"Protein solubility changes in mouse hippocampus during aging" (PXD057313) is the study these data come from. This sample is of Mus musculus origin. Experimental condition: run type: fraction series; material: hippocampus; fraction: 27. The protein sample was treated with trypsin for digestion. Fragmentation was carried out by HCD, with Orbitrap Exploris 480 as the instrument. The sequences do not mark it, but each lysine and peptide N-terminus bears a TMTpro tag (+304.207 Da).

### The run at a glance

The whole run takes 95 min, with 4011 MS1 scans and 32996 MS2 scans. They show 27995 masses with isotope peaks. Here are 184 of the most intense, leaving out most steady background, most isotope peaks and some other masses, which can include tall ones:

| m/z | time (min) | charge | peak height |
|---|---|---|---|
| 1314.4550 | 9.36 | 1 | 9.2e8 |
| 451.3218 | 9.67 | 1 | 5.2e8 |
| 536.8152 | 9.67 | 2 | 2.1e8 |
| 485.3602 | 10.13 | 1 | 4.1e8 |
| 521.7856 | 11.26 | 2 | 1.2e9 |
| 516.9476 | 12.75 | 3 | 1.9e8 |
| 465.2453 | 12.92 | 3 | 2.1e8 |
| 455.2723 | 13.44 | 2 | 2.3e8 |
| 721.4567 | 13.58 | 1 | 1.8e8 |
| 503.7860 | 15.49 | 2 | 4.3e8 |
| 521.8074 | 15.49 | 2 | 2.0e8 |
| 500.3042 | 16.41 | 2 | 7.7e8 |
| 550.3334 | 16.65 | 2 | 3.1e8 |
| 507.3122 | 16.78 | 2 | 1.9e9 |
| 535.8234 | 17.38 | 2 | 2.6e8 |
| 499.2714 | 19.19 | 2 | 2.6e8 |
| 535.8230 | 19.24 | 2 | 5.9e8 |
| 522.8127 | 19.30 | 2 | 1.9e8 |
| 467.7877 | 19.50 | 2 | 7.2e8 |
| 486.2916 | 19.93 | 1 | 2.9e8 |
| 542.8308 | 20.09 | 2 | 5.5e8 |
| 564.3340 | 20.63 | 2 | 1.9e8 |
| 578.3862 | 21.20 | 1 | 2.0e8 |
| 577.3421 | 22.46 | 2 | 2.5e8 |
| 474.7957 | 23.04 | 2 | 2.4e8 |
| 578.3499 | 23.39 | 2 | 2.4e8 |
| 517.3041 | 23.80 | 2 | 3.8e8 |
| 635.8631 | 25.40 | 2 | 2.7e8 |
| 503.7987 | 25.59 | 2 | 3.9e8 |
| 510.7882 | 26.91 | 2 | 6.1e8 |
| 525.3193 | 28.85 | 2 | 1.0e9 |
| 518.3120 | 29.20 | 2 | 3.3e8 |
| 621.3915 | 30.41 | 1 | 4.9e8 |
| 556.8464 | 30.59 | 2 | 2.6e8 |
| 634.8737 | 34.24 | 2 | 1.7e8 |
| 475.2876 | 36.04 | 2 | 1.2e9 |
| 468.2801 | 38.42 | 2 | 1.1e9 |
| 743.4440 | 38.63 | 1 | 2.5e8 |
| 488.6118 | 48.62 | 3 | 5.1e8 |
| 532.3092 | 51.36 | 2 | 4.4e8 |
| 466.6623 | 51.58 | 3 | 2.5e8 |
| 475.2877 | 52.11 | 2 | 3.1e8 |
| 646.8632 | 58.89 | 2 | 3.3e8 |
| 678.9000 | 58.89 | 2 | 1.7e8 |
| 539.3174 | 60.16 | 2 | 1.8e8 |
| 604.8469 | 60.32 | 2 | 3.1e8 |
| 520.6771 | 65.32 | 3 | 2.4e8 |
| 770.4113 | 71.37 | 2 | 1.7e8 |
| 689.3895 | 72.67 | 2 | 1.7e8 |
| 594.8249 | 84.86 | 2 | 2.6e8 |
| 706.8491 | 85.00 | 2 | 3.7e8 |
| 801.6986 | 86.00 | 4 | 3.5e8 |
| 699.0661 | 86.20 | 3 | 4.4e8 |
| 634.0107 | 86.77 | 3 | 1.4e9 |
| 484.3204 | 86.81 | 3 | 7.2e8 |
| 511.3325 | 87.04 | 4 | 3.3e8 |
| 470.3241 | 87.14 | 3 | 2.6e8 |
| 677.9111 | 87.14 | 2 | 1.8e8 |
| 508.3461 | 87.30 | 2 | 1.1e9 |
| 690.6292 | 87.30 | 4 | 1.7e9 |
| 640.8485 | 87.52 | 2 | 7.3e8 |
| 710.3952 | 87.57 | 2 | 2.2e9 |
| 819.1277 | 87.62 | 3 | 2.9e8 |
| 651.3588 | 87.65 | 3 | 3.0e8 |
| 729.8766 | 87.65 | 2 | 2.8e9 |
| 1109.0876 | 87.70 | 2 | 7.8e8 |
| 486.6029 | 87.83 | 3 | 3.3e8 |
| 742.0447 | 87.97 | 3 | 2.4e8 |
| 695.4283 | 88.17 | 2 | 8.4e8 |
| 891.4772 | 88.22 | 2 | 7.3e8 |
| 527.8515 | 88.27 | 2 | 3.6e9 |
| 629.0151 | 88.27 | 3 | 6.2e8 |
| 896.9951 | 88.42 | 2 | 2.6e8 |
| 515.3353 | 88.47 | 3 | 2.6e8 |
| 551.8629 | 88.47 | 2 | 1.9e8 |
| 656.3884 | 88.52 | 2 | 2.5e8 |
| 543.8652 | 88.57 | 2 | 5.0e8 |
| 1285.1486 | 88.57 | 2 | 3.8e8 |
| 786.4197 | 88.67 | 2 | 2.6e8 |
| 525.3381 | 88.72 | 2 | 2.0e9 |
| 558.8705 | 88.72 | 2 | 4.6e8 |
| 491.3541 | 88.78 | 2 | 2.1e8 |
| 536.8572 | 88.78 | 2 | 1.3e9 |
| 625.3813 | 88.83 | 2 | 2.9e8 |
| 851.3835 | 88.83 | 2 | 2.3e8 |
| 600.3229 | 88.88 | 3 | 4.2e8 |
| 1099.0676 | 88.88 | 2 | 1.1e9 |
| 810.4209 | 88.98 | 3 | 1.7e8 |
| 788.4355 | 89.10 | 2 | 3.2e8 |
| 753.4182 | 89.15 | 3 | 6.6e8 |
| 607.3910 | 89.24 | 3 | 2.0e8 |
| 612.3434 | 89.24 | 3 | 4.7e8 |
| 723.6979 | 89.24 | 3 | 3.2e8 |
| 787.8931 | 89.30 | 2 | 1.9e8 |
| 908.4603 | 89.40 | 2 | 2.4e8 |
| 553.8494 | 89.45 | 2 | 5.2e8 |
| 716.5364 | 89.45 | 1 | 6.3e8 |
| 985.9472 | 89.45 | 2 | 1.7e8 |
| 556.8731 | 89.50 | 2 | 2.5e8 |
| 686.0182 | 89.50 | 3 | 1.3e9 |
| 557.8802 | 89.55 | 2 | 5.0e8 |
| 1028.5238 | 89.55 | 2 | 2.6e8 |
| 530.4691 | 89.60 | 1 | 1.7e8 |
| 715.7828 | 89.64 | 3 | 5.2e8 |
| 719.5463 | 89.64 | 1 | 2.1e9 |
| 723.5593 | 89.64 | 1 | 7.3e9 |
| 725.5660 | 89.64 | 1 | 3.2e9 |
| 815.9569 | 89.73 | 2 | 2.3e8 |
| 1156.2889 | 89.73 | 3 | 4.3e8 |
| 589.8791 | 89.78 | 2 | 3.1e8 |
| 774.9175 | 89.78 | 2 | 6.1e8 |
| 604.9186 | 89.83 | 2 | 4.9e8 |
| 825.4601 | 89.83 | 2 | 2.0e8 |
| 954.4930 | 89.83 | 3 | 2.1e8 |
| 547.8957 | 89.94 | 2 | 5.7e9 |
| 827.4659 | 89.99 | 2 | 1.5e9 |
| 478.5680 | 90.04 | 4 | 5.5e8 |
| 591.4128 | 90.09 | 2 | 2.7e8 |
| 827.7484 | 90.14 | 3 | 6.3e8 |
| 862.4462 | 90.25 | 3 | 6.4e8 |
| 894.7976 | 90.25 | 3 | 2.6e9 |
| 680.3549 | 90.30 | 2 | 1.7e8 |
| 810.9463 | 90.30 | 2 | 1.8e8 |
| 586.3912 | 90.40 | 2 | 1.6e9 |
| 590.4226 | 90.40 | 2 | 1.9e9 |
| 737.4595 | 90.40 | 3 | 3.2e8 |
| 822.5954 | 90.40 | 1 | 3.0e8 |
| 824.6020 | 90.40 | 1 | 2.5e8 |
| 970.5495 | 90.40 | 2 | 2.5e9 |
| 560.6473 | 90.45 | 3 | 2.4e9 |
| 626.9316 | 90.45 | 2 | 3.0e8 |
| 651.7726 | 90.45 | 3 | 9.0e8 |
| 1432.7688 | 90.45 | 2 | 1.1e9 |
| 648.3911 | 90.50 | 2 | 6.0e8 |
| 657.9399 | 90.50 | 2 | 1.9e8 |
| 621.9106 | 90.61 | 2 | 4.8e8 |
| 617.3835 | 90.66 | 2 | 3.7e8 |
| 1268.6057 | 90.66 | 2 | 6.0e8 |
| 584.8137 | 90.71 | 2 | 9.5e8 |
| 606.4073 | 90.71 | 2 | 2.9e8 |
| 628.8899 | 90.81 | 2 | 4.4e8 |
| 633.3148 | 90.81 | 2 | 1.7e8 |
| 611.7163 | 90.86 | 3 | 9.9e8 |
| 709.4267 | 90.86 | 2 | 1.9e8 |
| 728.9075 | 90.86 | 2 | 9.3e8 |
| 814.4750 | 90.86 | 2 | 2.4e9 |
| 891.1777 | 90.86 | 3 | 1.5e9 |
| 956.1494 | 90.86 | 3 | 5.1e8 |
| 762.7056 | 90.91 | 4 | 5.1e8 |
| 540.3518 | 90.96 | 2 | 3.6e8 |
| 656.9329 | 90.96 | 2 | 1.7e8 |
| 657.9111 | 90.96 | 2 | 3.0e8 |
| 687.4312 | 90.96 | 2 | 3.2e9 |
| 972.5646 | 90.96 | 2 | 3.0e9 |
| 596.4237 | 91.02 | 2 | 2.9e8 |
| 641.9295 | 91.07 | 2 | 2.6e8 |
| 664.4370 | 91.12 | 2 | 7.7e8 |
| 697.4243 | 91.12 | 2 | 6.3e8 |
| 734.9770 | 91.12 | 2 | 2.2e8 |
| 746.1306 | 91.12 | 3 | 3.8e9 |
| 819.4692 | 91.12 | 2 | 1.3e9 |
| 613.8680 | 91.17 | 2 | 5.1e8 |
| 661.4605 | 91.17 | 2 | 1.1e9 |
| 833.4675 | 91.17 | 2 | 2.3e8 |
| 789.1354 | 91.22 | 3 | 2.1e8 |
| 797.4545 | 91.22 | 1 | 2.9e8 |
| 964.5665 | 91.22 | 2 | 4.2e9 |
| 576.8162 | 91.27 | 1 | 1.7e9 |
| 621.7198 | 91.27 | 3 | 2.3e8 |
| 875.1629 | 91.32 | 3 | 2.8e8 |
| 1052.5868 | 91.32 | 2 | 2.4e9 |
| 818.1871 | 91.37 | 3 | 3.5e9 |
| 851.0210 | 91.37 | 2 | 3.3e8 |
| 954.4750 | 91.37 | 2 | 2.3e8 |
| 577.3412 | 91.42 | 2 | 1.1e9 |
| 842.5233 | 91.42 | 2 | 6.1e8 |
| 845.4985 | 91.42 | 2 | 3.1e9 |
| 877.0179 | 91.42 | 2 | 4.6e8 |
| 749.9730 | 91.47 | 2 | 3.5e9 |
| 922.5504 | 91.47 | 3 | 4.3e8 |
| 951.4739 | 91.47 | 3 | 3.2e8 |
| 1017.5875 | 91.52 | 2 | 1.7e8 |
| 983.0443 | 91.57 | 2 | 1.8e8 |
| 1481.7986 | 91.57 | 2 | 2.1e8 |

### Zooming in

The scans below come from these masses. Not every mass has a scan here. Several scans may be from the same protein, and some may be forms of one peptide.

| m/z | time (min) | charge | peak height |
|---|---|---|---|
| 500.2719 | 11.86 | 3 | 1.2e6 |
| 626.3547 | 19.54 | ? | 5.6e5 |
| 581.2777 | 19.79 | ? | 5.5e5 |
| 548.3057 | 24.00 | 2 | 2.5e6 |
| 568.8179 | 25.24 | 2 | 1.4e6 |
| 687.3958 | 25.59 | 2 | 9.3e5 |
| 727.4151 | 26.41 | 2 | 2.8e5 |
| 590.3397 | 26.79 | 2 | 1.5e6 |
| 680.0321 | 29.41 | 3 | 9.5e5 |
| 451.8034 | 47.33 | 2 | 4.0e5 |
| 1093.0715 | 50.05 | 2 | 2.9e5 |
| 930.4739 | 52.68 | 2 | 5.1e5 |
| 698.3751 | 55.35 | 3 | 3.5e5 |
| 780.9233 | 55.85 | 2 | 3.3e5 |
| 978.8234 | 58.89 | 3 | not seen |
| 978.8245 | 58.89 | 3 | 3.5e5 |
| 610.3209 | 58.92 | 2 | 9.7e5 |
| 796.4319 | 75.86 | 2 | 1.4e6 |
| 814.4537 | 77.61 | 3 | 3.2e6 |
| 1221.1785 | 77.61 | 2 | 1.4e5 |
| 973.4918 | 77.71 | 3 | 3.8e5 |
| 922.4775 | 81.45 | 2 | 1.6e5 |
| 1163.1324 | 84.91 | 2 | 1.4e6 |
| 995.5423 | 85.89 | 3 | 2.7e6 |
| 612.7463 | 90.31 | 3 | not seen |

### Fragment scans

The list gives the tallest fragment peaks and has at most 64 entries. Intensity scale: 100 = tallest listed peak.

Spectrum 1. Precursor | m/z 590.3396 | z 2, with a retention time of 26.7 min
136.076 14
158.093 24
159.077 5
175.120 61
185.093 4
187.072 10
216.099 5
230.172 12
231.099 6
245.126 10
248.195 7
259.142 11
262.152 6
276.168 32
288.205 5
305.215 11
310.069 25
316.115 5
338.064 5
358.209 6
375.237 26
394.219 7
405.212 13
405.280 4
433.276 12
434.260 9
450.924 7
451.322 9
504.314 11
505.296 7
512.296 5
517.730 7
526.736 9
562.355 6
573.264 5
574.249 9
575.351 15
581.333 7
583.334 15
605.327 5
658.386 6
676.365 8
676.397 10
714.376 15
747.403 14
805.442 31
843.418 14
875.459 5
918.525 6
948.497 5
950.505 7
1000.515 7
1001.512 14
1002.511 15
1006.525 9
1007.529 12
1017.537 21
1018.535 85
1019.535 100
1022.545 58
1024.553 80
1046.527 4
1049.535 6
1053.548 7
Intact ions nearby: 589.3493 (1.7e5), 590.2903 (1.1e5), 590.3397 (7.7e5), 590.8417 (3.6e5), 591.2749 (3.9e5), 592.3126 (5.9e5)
Identified fragments:
y1-NH3	158.09
y1	175.12
y2-NH3	245.13
y2	262.15
cleaved tag	305.22
y3-NH3	358.21
y3	375.24
a1	405.28
b1	433.28
b2	504.31
b3	575.35
precursor-H2O++	581.33
y5	605.33
b4-H2O	658.39
y6	676.37
b4	676.40
y7	747.40
b5	805.44
b6	918.53
Proposed peptides:
#1 QAATELSR (99%)
From: RNA polymerase II-associated protein 3 (Rpap3, Q9D706)

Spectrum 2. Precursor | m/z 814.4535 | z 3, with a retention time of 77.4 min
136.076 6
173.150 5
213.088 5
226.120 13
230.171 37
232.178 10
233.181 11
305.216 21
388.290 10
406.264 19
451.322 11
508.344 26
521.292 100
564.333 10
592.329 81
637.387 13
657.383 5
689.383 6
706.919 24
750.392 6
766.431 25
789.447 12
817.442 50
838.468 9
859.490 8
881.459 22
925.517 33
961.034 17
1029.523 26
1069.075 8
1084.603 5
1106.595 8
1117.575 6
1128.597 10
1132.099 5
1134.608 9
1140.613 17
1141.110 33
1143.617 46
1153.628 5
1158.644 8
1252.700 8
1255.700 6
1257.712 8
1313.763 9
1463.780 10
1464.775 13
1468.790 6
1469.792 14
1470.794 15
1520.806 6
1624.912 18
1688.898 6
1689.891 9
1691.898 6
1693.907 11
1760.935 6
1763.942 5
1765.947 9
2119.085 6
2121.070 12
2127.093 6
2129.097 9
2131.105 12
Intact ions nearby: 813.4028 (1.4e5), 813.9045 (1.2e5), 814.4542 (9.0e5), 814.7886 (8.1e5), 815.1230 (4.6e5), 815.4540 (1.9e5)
Identified fragments:
int(PD)	213.09
int(PQ)	226.12
cleaved tag	305.22
b1	406.26
y1	451.32
y2	508.34
b2	521.29
a3	564.33
b3	592.33
y3	637.39
y6++	657.38
b4	689.38
y7++	706.92
y4	766.43
a5	789.45
b5	817.44
b10++	838.47
int(PDVKD)	859.49
y5	881.46
y11++	925.52
y12++	961.03
b7	1029.52
b8	1128.60
y6	1313.76
y9	1624.91
Proposed peptides:
#1 TDAPQPDVKDEEGK (99%)
From: Calnexin (Canx, P35564)

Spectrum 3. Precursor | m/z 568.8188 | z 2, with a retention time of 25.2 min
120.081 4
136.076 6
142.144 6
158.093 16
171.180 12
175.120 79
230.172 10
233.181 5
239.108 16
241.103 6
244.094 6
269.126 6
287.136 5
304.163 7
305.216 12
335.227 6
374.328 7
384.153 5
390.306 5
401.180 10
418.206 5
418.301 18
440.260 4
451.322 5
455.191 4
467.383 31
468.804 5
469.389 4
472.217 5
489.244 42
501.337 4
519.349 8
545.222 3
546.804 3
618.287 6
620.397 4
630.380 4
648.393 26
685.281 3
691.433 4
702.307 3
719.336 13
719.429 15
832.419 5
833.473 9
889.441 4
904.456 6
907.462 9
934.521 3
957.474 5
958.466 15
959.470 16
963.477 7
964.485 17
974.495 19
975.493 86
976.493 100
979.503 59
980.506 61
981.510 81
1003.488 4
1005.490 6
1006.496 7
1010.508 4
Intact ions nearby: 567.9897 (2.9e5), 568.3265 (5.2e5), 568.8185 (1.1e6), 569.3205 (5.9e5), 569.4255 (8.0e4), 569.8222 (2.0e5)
Identified fragments:
y1-NH3	158.09
y1	175.12
y2-NH3	287.14
y2	304.16
cleaved tag	305.22
a1	390.31
y3-NH3	401.18
y3	418.21
b1	418.30
y4-NH3	472.22
y4	489.24
b2-H2O	501.34
b2	519.35
y5	618.29
a3	620.40
b3-H2O	630.38
b3	648.39
a4	691.43
y6-NH3	702.31
y6	719.34
b4	719.43
b5	833.47
Proposed peptides:
#1 LTEANER (99%)
From: Gem-associated protein 5 (Gemin5, Q8BX17)

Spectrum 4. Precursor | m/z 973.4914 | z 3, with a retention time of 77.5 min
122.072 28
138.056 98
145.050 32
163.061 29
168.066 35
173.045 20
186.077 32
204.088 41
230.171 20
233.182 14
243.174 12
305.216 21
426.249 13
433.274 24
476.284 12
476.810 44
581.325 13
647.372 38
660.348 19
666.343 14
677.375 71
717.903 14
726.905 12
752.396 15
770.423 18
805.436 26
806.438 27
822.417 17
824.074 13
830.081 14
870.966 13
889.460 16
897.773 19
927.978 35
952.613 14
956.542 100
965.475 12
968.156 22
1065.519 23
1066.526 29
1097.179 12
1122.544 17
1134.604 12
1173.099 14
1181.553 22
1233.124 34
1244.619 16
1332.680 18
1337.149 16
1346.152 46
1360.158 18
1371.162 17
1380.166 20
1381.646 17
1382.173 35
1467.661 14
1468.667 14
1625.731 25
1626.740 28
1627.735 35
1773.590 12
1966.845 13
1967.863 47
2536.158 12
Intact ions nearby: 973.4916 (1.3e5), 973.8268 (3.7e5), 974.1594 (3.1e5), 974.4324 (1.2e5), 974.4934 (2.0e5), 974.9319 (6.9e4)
Identified fragments:
cleaved tag	305.22
y4	426.25
b1	433.27
b3++	476.81
b6++	647.37
y7-NH3	660.35
y7	677.38
y8	805.44
y8 M+1	806.44
b3	952.61
y10	1065.52
y10 M+1	1066.53
y14	1467.66
y14 M+1	1468.67
y16	1625.73
y16 M+1	1626.74
y16 M+2	1627.74
y19	1966.85
Proposed peptides:
#1 QSKPEDSASAEDMEQPPGPGPR (90%)
From: Gem-associated protein 5 (Gemin5, Q8BX17)

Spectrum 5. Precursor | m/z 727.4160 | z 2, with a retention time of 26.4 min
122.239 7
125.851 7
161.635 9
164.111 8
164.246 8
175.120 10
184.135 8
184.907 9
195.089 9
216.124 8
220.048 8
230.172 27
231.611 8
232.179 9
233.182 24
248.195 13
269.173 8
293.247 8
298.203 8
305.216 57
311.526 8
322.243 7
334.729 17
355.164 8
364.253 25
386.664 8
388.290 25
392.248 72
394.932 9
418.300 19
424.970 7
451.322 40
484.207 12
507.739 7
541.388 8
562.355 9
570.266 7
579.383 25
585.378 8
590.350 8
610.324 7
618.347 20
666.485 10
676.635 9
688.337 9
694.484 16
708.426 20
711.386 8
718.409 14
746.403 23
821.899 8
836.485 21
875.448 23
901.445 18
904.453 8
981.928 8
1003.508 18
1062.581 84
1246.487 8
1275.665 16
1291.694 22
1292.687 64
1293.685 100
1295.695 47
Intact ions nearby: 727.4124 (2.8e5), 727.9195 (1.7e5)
Identified fragments:
cleaved tag	305.22
int(PEQ)	355.16
a1	364.25
b1	392.25
y1	451.32
int(PEQE)	484.21
y2-NH3	562.36
y2	579.38
a3	590.35
b3	618.35
y3	708.43
precursor-H2O++	718.41
b4	746.40
y4	836.49
b5	875.45
b6	1003.51
y6	1062.58
Proposed peptides:
#1 SPEQEQK (99%)
From: Surfeit locus protein 6 (Surf6, P70279)

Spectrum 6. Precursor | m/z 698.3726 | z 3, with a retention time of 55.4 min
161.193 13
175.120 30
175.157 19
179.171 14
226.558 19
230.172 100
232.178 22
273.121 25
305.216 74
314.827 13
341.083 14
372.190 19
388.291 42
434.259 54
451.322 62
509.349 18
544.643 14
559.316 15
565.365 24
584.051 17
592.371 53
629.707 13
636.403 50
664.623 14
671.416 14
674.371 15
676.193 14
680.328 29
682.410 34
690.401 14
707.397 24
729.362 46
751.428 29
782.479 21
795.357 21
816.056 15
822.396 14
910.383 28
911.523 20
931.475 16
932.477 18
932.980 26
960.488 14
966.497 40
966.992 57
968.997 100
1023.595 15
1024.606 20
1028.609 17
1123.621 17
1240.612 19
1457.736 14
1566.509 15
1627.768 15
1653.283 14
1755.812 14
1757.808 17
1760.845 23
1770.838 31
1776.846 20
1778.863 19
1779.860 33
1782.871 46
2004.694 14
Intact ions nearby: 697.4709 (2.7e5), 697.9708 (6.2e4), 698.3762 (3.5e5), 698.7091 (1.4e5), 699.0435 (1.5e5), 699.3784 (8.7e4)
Identified fragments:
cleaved tag	305.22
b1	434.26
y1	451.32
y2	565.37
y5++	592.37
y3	636.40
b3	680.33
y7++	707.40
b7++	729.36
y4	751.43
b4	795.36
b5	910.38
Proposed peptides:
#1 EMDDDKDANK (99%)
From: Double-stranded RNA-binding protein Staufen homolog 2 (Stau2, Q8CJ67)

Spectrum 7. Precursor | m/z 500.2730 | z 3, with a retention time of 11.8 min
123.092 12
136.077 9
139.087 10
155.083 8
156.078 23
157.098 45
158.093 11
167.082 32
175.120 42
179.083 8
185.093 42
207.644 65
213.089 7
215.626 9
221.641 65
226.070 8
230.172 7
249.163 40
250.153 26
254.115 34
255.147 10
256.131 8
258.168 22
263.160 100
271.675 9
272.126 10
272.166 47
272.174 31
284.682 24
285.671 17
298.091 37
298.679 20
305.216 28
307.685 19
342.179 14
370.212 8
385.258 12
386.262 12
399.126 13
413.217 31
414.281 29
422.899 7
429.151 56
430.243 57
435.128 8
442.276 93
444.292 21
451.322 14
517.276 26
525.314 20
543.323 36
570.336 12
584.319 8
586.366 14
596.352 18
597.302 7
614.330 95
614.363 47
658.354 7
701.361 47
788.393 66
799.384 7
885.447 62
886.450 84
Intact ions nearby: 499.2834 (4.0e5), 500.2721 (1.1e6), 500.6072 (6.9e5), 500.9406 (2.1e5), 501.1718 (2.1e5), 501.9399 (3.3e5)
Identified fragments:
int(PG)	155.08
int(PS-CO)	157.10
y1-NH3	158.09
int(PS-H2O)	167.08
y1	175.12
int(PS)	185.09
y4++	215.63
b1++	221.64
int(PSS-H2O)	254.12
int(APS)	256.13
b2-H2O++	263.16
int(PSS)	272.13
b2++	272.17
b3-H2O++	298.68
cleaved tag	305.22
b3++	307.69
y7-H2O++	342.18
y4-NH3	413.22
a1	414.28
y4	430.24
b1	442.28
y5	517.28
b2-H2O	525.31
b2	543.32
a3	586.37
b3-H2O	596.35
y6-NH3	597.30
y6	614.33
b3	614.36
y7	701.36
y8	788.39
y9	885.45
Proposed peptides:
#1 HTAPSSPSPGTR (99%)
From: Transforming growth factor-beta receptor-associated protein 1 (Tgfbrap1, Q3UR70)

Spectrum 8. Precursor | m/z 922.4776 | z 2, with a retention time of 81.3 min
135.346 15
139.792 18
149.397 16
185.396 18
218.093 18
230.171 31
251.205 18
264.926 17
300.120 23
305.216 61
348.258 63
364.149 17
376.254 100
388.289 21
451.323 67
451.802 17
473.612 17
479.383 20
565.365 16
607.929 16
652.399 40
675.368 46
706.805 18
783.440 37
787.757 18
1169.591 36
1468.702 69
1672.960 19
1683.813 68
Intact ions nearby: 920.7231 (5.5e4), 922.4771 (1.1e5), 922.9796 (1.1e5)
Identified fragments:
int(PSD)	300.12
cleaved tag	305.22
a1	348.26
b1	376.25
y1	451.32
y2	565.37
y3	652.40
b4	675.37
y4	783.44
y8	1169.59
y11	1468.70
Proposed peptides:
#1 APSDVGDDMSNK (99%)
From: Syndecan-4 (Sdc4, O35988)

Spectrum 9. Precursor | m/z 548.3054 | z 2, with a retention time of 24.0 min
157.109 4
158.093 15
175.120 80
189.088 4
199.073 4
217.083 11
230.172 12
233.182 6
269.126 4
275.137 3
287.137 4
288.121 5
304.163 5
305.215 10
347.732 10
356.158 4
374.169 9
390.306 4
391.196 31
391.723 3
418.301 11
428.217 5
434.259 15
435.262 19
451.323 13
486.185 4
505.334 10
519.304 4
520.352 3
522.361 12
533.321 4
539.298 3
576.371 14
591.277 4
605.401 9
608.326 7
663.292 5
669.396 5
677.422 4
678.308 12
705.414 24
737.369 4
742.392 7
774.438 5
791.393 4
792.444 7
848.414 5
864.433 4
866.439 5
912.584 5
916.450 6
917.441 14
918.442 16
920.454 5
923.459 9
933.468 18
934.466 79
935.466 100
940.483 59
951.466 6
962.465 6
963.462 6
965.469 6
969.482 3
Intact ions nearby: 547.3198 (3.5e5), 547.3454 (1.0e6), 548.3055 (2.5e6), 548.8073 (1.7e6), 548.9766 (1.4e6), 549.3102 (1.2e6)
Identified fragments:
y1-H2O	157.11
y1-NH3	158.09
y1	175.12
y2-NH3	287.14
int(SAE)	288.12
y2	304.16
cleaved tag	305.22
y3-NH3	374.17
a1	390.31
y3	391.20
b1	418.30
b2	505.33
precursor-H2O++	539.30
b3	576.37
y5	591.28
a4	677.42
y6	678.31
b4	705.41
b5-H2O	774.44
b5	792.44
Proposed peptides:
#1 LSAESER (99%)
From: Gem-associated protein 5 (Gemin5, Q8BX17)

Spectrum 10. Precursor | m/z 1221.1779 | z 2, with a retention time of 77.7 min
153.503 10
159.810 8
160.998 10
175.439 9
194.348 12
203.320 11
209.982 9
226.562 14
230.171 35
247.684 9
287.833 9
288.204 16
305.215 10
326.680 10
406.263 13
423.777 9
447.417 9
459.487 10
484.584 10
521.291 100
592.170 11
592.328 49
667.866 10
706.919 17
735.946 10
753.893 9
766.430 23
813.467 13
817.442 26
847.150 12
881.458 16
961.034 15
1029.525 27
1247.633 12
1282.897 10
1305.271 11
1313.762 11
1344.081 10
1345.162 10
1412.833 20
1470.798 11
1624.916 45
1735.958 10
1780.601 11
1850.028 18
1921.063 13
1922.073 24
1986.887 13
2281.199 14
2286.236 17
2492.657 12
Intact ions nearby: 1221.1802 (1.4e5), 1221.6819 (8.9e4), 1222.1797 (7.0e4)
The same neutral mass as scan 2, in a different charge state and at about the same time. The peaks in common include that scan's b5, b7, y4, y5, y6, y7++, y9 and y12++.
Identified fragments:
cleaved tag	305.22
b1	406.26
b2	521.29
b3	592.33
y7++	706.92
y4	766.43
b5	817.44
y5	881.46
y12++	961.03
b7	1029.53
y6	1313.76
y7	1412.83
y9	1624.92
y10-NH3	1735.96
y11	1850.03
y12	1921.06
y12 M+1	1922.07
Proposed peptides:
#1 TDAPQPDVKDEEGK (99%)
From: Calnexin (Canx, P35564)

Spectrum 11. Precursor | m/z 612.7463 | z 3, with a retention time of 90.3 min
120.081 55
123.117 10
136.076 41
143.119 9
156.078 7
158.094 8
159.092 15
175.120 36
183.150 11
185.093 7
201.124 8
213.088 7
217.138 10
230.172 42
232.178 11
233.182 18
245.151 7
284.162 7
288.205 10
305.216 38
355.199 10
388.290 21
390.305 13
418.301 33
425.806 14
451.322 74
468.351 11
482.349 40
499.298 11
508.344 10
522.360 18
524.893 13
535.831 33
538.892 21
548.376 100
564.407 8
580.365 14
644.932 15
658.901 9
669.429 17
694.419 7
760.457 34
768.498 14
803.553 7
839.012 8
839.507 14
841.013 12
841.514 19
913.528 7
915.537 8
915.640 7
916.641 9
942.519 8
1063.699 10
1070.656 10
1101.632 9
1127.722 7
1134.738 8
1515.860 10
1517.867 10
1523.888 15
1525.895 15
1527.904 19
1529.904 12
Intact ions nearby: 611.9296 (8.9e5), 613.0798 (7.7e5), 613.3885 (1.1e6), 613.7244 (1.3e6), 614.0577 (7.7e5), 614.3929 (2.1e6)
Identified fragments:
cleaved tag	305.22
a1	390.31
b1	418.30
b2++	425.81
y1	451.32
b3++	482.35
b4++	538.89
y2	548.38
b6++	644.93
y4	760.46
Proposed peptides:
#1 LKLIPDPK (99%)
From: Protein kinase C alpha type (Prkca, P20444) (or a close relative)

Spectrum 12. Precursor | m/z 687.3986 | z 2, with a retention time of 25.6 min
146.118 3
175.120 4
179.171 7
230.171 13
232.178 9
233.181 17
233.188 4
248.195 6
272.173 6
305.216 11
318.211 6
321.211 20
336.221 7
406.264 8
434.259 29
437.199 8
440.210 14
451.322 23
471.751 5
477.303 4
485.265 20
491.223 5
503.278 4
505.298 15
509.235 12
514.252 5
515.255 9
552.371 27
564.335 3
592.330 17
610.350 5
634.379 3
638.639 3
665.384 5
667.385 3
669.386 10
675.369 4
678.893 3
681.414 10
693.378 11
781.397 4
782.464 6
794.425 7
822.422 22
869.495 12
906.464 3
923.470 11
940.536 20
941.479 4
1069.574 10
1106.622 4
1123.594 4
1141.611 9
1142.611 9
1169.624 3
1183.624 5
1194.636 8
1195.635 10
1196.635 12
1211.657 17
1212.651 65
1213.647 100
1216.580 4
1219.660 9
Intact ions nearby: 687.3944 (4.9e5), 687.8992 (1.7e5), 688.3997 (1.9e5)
Identified fragments:
cleaved tag	305.22
a1	406.26
b1	434.26
y1	451.32
a2	477.30
b2	505.30
y2	552.37
a3	564.34
b3	592.33
a4	665.38
b4-H2O	675.37
y3	681.41
b4	693.38
y4	782.46
a5	794.43
b5	822.42
y5	869.50
b6	923.47
y6	940.54
Proposed peptides:
#1 EASTETK (99%)
From: KRR1 small subunit processome component homolog (Krr1, Q8BGA5) (or a close relative)

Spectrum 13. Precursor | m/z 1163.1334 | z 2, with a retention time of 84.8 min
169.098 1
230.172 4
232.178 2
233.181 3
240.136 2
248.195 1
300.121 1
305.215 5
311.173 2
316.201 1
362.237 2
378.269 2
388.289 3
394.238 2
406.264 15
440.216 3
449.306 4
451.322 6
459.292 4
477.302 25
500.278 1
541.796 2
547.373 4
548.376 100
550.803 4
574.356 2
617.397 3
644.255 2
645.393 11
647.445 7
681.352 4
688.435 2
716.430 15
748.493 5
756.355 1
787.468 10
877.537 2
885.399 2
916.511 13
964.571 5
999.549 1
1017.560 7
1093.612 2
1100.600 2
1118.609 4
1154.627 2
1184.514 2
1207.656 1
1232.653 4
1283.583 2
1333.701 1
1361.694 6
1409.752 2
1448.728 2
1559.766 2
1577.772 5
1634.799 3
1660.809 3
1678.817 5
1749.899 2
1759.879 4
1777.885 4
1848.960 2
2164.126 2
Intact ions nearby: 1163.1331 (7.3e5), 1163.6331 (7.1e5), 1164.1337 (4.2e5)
Identified fragments:
int(AP)	169.10
int(APA)	240.14
cleaved tag	305.22
int(APAA)	311.17
a1	378.27
b1	406.26
int(PAAAE)	440.22
a2	449.31
y1	451.32
b2-H2O	459.29
b2	477.30
y2	548.38
b3	574.36
a4	617.40
b4	645.39
y3	647.45
a5	688.44
b5	716.43
y4	748.49
b6	787.47
y5	877.54
b7	916.51
y6	964.57
b8-H2O	999.55
b8	1017.56
y7	1093.61
b9-H2O	1100.60
b9	1118.61
precursor-NH3++	1154.63
y8	1207.66
b10	1232.65
a11	1333.70
b11	1361.69
y10	1409.75
b12	1448.73
b13-H2O	1559.77
b13	1577.77
b14-H2O	1660.81
b14	1678.82
a15	1749.90
b15-H2O	1759.88
b15	1777.89
y15	1848.96
Proposed peptides:
#1 TAPAAAETTNESETVPK (99%)
From: Centriolar coiled-coil protein of 110 kDa (Ccp110, Q7TSH4)

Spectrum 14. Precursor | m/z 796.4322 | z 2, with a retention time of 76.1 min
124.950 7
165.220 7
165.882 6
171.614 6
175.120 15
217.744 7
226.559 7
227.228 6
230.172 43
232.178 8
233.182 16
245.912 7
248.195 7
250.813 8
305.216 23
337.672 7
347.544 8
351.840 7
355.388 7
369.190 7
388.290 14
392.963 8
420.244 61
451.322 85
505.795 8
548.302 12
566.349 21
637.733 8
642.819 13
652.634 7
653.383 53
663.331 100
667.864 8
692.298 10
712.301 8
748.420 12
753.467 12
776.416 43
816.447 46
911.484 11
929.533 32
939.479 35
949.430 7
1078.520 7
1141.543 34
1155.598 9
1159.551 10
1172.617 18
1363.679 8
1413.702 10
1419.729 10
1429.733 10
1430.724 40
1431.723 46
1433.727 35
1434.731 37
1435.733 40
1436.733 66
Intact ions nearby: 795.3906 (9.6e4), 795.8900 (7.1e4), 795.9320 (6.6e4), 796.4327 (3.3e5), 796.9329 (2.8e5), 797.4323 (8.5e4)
Identified fragments:
cleaved tag	305.22
b1	420.24
y1	451.32
b2	548.30
y2	566.35
y3	653.38
b3	663.33
a4	748.42
b4	776.42
y4	816.45
a5	911.48
y5	929.53
b5	939.48
b7	1141.54
y7-NH3	1155.60
y7	1172.62
Proposed peptides:
#1 DQDLYSDK (99%)
From: Oxysterol-binding protein-related protein 8 (Osbpl8, B9EJ86)

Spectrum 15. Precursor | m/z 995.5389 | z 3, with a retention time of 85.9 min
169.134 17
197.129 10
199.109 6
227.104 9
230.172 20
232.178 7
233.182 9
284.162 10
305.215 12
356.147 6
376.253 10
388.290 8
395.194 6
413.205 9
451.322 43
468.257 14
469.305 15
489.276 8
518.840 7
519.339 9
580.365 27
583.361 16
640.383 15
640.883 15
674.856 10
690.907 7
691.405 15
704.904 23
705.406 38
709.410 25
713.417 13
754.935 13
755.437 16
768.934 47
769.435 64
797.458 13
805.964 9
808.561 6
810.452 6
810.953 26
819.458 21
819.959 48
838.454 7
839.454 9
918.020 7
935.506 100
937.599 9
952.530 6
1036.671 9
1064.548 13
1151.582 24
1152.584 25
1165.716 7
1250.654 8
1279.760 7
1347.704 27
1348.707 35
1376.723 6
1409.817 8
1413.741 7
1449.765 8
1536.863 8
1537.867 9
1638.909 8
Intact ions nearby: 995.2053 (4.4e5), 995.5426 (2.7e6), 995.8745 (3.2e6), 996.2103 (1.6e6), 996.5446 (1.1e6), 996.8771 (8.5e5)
Identified fragments:
int(PV-CO)	169.13
int(PV)	197.13
int(TP)	199.11
int(EP)	227.10
int(PVS)	284.16
cleaved tag	305.22
int(EPE)	356.15
b1	376.25
int(PVSE)	413.21
y1	451.32
y5++	468.26
b3++	469.31
b4++	518.84
b4++ M+1	519.34
y2	580.37
b5++	583.36
b6++	640.38
b6++ M+1	640.88
y3-H2O	691.41
b7++	704.90
b7++ M+1	705.41
y3	709.41
b8++	768.93
b8++ M+1	769.44
b2	808.56
b9-H2O++	810.45
b9++	819.46
y4	838.45
y5	935.51
b3	937.60
b12-NH3++	952.53
b4	1036.67
y6	1064.55
y7	1151.58
y7 M+1	1152.58
b5	1165.72
y8	1250.65
b6	1279.76
y9	1347.70
y9 M+1	1348.71
b8	1536.86
b8 M+1	1537.87
Proposed peptides:
#1 AKEVENEQTPVSEPEEEK (99%)
From: Band 4.1-like protein 2 (Epb41l2, O70318)

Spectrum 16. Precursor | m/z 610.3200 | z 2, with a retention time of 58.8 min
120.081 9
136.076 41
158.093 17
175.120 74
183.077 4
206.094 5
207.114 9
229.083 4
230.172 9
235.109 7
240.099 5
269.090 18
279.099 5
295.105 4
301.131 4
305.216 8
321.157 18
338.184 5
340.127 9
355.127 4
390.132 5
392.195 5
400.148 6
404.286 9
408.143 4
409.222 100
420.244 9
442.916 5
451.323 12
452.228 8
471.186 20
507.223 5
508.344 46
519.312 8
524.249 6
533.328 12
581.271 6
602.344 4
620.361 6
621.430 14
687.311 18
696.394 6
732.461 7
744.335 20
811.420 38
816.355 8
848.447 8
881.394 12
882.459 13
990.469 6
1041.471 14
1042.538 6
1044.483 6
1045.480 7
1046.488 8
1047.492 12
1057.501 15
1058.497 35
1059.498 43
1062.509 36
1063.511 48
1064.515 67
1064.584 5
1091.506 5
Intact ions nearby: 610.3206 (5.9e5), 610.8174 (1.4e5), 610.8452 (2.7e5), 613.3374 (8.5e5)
Identified fragments:
imm(Y)	136.08
y1-NH3	158.09
y1	175.12
cleaved tag	305.22
y2-NH3	321.16
y2	338.18
int(EYD-H2O)	390.13
y3-NH3	392.20
b1	404.29
int(EYD)	408.14
y3	409.22
y4-NH3	507.22
y4	524.25
b2	533.33
y5	687.31
b3	696.39
b4	811.42
y6	816.36
b5	882.46
Proposed peptides:
#1 VEYDAYR (99%)
From: Isoform 2 of Arfaptin-1 (Arfip1, G5E8V9-2) (or a close relative)
Apparently also in the isolation window: DVTNNVHYENYR (3+, m/z 609.97): y3 452.23, b2 519.31, y4 581.27, b3 620.36, y5 744.34, b5 848.45, y6 881.39

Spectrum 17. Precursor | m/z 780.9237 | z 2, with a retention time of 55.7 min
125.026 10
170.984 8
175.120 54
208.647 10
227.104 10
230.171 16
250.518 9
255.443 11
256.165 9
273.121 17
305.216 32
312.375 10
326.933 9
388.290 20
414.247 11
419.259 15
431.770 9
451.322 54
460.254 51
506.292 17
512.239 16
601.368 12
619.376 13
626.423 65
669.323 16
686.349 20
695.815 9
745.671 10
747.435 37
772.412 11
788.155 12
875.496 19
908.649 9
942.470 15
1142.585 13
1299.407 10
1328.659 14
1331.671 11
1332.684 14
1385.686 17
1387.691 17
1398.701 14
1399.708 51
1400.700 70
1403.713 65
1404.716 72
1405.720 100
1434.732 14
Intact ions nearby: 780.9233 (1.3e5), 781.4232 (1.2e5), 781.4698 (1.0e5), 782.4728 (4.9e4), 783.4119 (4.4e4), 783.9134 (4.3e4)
Identified fragments:
y1	175.12
y2-NH3	273.12
cleaved tag	305.22
b1	419.26
y4	460.25
b2	506.29
int(PEGID)	512.24
b3-H2O	601.37
b3	619.38
y6-NH3	669.32
y6	686.35
b4	747.44
precursor-NH3++	772.41
b5	875.50
y8	942.47
y10	1142.59
Proposed peptides:
#1 NSLQQPEGIDR (99%)
From: Dual specificity calcium/calmodulin-dependent 3',5'-cyclic nucleotide phosphodiesterase 1A (Pde1a, Q61481)

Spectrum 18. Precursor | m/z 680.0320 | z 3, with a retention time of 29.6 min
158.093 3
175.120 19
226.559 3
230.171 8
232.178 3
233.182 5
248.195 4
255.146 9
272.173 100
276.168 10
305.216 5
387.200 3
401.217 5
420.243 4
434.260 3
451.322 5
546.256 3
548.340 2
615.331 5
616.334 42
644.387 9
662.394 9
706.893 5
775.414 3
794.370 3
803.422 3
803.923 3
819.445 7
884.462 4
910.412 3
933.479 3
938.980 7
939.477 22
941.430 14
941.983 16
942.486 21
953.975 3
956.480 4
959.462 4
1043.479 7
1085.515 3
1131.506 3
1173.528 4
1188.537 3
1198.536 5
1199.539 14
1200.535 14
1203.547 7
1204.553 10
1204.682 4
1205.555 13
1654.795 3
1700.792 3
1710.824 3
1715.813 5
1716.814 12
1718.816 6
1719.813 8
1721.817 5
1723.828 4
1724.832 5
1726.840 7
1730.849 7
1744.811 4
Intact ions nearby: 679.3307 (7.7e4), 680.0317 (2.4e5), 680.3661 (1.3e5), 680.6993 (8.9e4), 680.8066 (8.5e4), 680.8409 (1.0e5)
Identified fragments:
y1-NH3	158.09
y1	175.12
y2-NH3	255.15
y2	272.17
cleaved tag	305.22
y3	401.22
b1	434.26
b11++	819.45
y11	1043.48
Proposed peptides:
#1 EKEGAGSSGPEEPR (90%)
From: Bridging integrator 2 (Bin2, D3Z6Q9)

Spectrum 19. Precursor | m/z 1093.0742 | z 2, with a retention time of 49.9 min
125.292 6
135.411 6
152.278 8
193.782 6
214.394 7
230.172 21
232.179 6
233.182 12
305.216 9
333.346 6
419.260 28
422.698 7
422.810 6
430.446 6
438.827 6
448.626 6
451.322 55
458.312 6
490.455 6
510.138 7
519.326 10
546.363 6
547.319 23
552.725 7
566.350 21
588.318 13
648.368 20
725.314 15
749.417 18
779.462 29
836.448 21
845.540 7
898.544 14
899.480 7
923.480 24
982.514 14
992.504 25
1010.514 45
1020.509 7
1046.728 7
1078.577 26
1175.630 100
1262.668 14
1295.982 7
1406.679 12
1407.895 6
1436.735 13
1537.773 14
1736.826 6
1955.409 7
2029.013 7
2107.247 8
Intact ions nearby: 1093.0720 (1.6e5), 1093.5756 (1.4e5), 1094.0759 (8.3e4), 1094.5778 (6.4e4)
Identified fragments:
cleaved tag	305.22
b1	419.26
y1	451.32
a2	519.33
b2	547.32
y2	566.35
y8++	588.32
b3	648.37
b4	749.42
y4	779.46
b5	836.45
b6	923.48
a7	982.51
b7-H2O	992.50
b7	1010.51
y7	1078.58
y8	1175.63
y9	1262.67
b11	1406.68
y11	1436.74
y12	1537.77
Proposed peptides:
#1 NQTTSSSPPSDNVDK (99%)
From: TRPM8 channel-associated factor 1 (Tcaf1, Q8BNE1)

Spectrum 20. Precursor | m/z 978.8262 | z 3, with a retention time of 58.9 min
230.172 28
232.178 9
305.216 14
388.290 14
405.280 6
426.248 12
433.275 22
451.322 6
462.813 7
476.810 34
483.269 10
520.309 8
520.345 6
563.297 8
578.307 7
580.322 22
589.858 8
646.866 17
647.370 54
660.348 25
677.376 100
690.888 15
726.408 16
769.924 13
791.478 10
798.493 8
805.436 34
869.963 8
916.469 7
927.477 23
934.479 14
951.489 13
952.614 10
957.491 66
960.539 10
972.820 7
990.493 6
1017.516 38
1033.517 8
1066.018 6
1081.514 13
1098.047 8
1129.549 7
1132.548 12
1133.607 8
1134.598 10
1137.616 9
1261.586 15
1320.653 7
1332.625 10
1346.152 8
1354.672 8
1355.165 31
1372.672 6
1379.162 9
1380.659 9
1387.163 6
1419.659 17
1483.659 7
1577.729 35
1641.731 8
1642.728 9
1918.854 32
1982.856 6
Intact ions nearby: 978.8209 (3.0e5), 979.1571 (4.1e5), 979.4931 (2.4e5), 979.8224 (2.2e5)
Compared with scan 4, this peptide measures about 16.00 Da heavier. Recurring here: scan 4's b1, b3, b3++, b6++, y4, y7 and y8. Shifted by that mass: that scan's y10 to 1081.51, y14 to 1483.66, y16 to 1641.73, y19 to 1982.86.
Identified fragments:
cleaved tag	305.22
a1	405.28
y4	426.25
b1	433.28
b3++	476.81
y5	483.27
b2	520.31
int(SK)	520.35
y6-NH3	563.30
y6	580.32
b5++	589.86
b6++	647.37
y7-NH3	660.35
y7	677.38
b7++	690.89
b8++	726.41
b9++	769.92
y8	805.44
b11++	869.96
y9-H2O	916.47
b12++	927.48
y9	934.48
b3	952.61
precursor-CH4SO+++	957.49
precursor-H2O+++	972.82
y10-CH4SO	1017.52
y10	1081.51
b15++	1129.55
y11-CH4SO	1132.55
y12-CH4SO	1261.59
y13-CH4SO	1332.63
y14-CH4SO	1419.66
y14	1483.66
y16-CH4SO	1577.73
y16	1641.73
y16 M+1	1642.73
y19-CH4SO	1918.85
y19	1982.86
Proposed peptides:
#1 QSKPEDSASAEDM[Oxidation]EQPPGPGPR (99%)
From: Gem-associated protein 5 (Gemin5, Q8BX17)

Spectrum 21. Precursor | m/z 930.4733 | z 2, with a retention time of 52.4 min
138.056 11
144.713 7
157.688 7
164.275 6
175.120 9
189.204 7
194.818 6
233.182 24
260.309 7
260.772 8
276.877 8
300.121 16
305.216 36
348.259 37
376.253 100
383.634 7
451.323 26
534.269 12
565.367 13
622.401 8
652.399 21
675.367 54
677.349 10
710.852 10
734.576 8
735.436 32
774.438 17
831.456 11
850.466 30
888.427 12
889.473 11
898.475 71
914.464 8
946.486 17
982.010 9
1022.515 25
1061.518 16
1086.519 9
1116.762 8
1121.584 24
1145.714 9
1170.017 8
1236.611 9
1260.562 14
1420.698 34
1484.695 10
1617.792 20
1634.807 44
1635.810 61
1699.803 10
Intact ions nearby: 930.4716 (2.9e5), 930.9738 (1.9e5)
Relative to scan 8, this peptide measures about 15.99 Da heavier. Recurring here: scan 8's b1, b4, y1, y2 and y3. Shifted by that mass: scan 8's y11 to 1484.70.
Identified fragments:
int(PSD)	300.12
cleaved tag	305.22
a1	348.26
b1	376.25
y1	451.32
y2	565.37
y3	652.40
b4	675.37
y4-CH4SO	735.44
b5	774.44
b6	831.46
y5-CH4SO	850.47
precursor-CH4SO++	898.48
y5	914.46
b7	946.49
y7-CH4SO	1022.52
b8	1061.52
y7	1086.52
y8-CH4SO	1121.58
y9-CH4SO	1236.61
y11-CH4SO	1420.70
y11	1484.70
Proposed peptides:
#1 APSDVGDDM[Oxidation]SNK (99%)
From: Syndecan-4 (Sdc4, O35988)

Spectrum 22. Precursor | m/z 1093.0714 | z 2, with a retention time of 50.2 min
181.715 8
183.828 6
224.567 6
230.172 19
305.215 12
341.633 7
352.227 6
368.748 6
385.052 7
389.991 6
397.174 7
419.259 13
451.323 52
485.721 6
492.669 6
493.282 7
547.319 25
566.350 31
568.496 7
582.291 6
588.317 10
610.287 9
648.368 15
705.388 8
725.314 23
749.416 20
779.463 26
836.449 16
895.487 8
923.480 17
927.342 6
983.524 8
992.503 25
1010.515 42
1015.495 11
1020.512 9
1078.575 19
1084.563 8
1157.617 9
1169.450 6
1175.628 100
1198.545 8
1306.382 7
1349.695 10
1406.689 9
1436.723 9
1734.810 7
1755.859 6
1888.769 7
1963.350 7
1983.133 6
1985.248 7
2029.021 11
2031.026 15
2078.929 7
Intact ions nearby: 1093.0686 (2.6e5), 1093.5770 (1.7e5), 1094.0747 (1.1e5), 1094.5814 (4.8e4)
The same precursor as scan 19 and at about the same time. Shared peaks include that scan's b11, y1, y2, y4, y7, y8, y8++ and y11.
Identified fragments:
cleaved tag	305.22
int(PPSD)	397.17
b1	419.26
y1	451.32
b2	547.32
y2	566.35
y8++	588.32
int(PPSDNV)	610.29
b3	648.37
b4	749.42
y4	779.46
b5	836.45
a6	895.49
b6	923.48
b7-H2O	992.50
b7	1010.52
y7	1078.58
precursor-NH3++	1084.56
y8-H2O	1157.62
y8	1175.63
y10	1349.70
b11	1406.69
y11	1436.72
b14	1734.81
Proposed peptides:
#1 NQTTSSSPPSDNVDK (99%)
From: TRPM8 channel-associated factor 1 (Tcaf1, Q8BNE1)

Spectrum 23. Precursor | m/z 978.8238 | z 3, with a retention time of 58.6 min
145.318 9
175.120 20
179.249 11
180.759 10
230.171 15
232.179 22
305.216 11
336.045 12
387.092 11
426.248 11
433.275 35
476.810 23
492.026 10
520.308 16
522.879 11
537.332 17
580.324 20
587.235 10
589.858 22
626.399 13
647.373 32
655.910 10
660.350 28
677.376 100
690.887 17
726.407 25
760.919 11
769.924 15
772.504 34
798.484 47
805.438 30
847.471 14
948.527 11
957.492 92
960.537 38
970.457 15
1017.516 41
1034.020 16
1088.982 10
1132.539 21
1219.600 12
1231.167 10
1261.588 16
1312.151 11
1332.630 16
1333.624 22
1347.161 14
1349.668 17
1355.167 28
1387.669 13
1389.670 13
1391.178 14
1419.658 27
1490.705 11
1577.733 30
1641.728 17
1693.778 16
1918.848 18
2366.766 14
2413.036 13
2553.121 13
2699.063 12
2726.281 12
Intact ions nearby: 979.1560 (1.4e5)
The same precursor as scan 20 and at about the same time. The peaks in common include scan 20's b7++, b8++, b9++, y4, y6, y7, y8 and y16.
Identified fragments:
y1	175.12
cleaved tag	305.22
y4	426.25
b1	433.28
b3++	476.81
b2	520.31
y6	580.32
int(PEDSAS)	587.24
b5++	589.86
b6++	647.37
y7-NH3	660.35
y7	677.38
b7++	690.89
b8++	726.41
b9-H2O++	760.92
b9++	769.92
y8	805.44
precursor-CH4SO+++	957.49
y10-CH4SO	1017.52
y11-CH4SO	1132.54
y12-CH4SO	1261.59
y13-CH4SO	1332.63
y13-CH4SO M+1	1333.62
y14-CH4SO	1419.66
y16-CH4SO	1577.73
y16	1641.73
y19-CH4SO	1918.85
Proposed peptides:
#1 QSKPEDSASAEDM[Oxidation]EQPPGPGPR (99%)
From: Gem-associated protein 5 (Gemin5, Q8BX17)

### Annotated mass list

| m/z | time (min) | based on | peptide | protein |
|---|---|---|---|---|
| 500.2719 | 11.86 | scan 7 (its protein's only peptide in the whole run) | HTAPSSPSPGTR | Tgfbrap1 (rests on one peptide) |
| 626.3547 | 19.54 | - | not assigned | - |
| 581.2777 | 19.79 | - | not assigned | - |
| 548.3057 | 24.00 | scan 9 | LSAESER | Gemin5 |
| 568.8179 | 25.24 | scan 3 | LTEANER | Gemin5 |
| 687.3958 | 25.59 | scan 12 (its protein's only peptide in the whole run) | EASTETK | Krr1 (or a close relative) (rests on one peptide) |
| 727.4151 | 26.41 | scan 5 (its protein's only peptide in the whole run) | SPEQEQK | Surf6 (rests on one peptide) |
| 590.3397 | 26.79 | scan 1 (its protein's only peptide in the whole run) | QAATELSR | Rpap3 (rests on one peptide) |
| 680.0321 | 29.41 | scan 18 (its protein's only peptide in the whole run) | EKEGAGSSGPEEPR | Bin2 (rests on one peptide) |
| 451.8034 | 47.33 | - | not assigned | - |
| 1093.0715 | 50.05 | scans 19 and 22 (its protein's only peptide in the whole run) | NQTTSSSPPSDNVDK | Tcaf1 (rests on one peptide) |
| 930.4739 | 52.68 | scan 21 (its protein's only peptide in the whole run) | APSDVGDDM[Oxidation]SNK | Sdc4 (rests on one peptide) |
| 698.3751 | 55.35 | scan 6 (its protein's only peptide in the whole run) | EMDDDKDANK | Stau2 (rests on one peptide) |
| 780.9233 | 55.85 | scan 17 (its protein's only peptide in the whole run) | NSLQQPEGIDR | Pde1a (rests on one peptide) |
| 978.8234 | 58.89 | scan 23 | QSKPEDSASAEDM[Oxidation]EQPPGPGPR | Gemin5 |
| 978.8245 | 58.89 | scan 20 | QSKPEDSASAEDM[Oxidation]EQPPGPGPR | Gemin5 |
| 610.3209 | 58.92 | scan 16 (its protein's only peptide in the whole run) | VEYDAYR | Arfip1 (or a close relative) (rests on one peptide) |
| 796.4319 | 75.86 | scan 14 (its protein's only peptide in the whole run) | DQDLYSDK | Osbpl8 (rests on one peptide) |
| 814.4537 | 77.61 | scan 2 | TDAPQPDVKDEEGK | Canx |
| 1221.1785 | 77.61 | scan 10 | TDAPQPDVKDEEGK | Canx |
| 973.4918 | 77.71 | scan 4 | QSKPEDSASAEDMEQPPGPGPR | Gemin5 |
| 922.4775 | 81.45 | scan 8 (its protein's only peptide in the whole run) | APSDVGDDMSNK | Sdc4 (rests on one peptide) |
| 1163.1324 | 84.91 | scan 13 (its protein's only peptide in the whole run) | TAPAAAETTNESETVPK | Ccp110 (rests on one peptide) |
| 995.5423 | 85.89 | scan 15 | AKEVENEQTPVSEPEEEK | Epb41l2 |
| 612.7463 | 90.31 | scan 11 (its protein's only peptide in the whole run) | LKLIPDPK | Prkca (or a close relative) (rests on one peptide) |

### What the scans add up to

- Scans 3, 4, 9, 20 and 23: 3 peptides of Gem-associated protein 5 (Gemin5, Q8BX17). These scans cover residues 1313-1341 and 1432-1438 of its 1502 residues.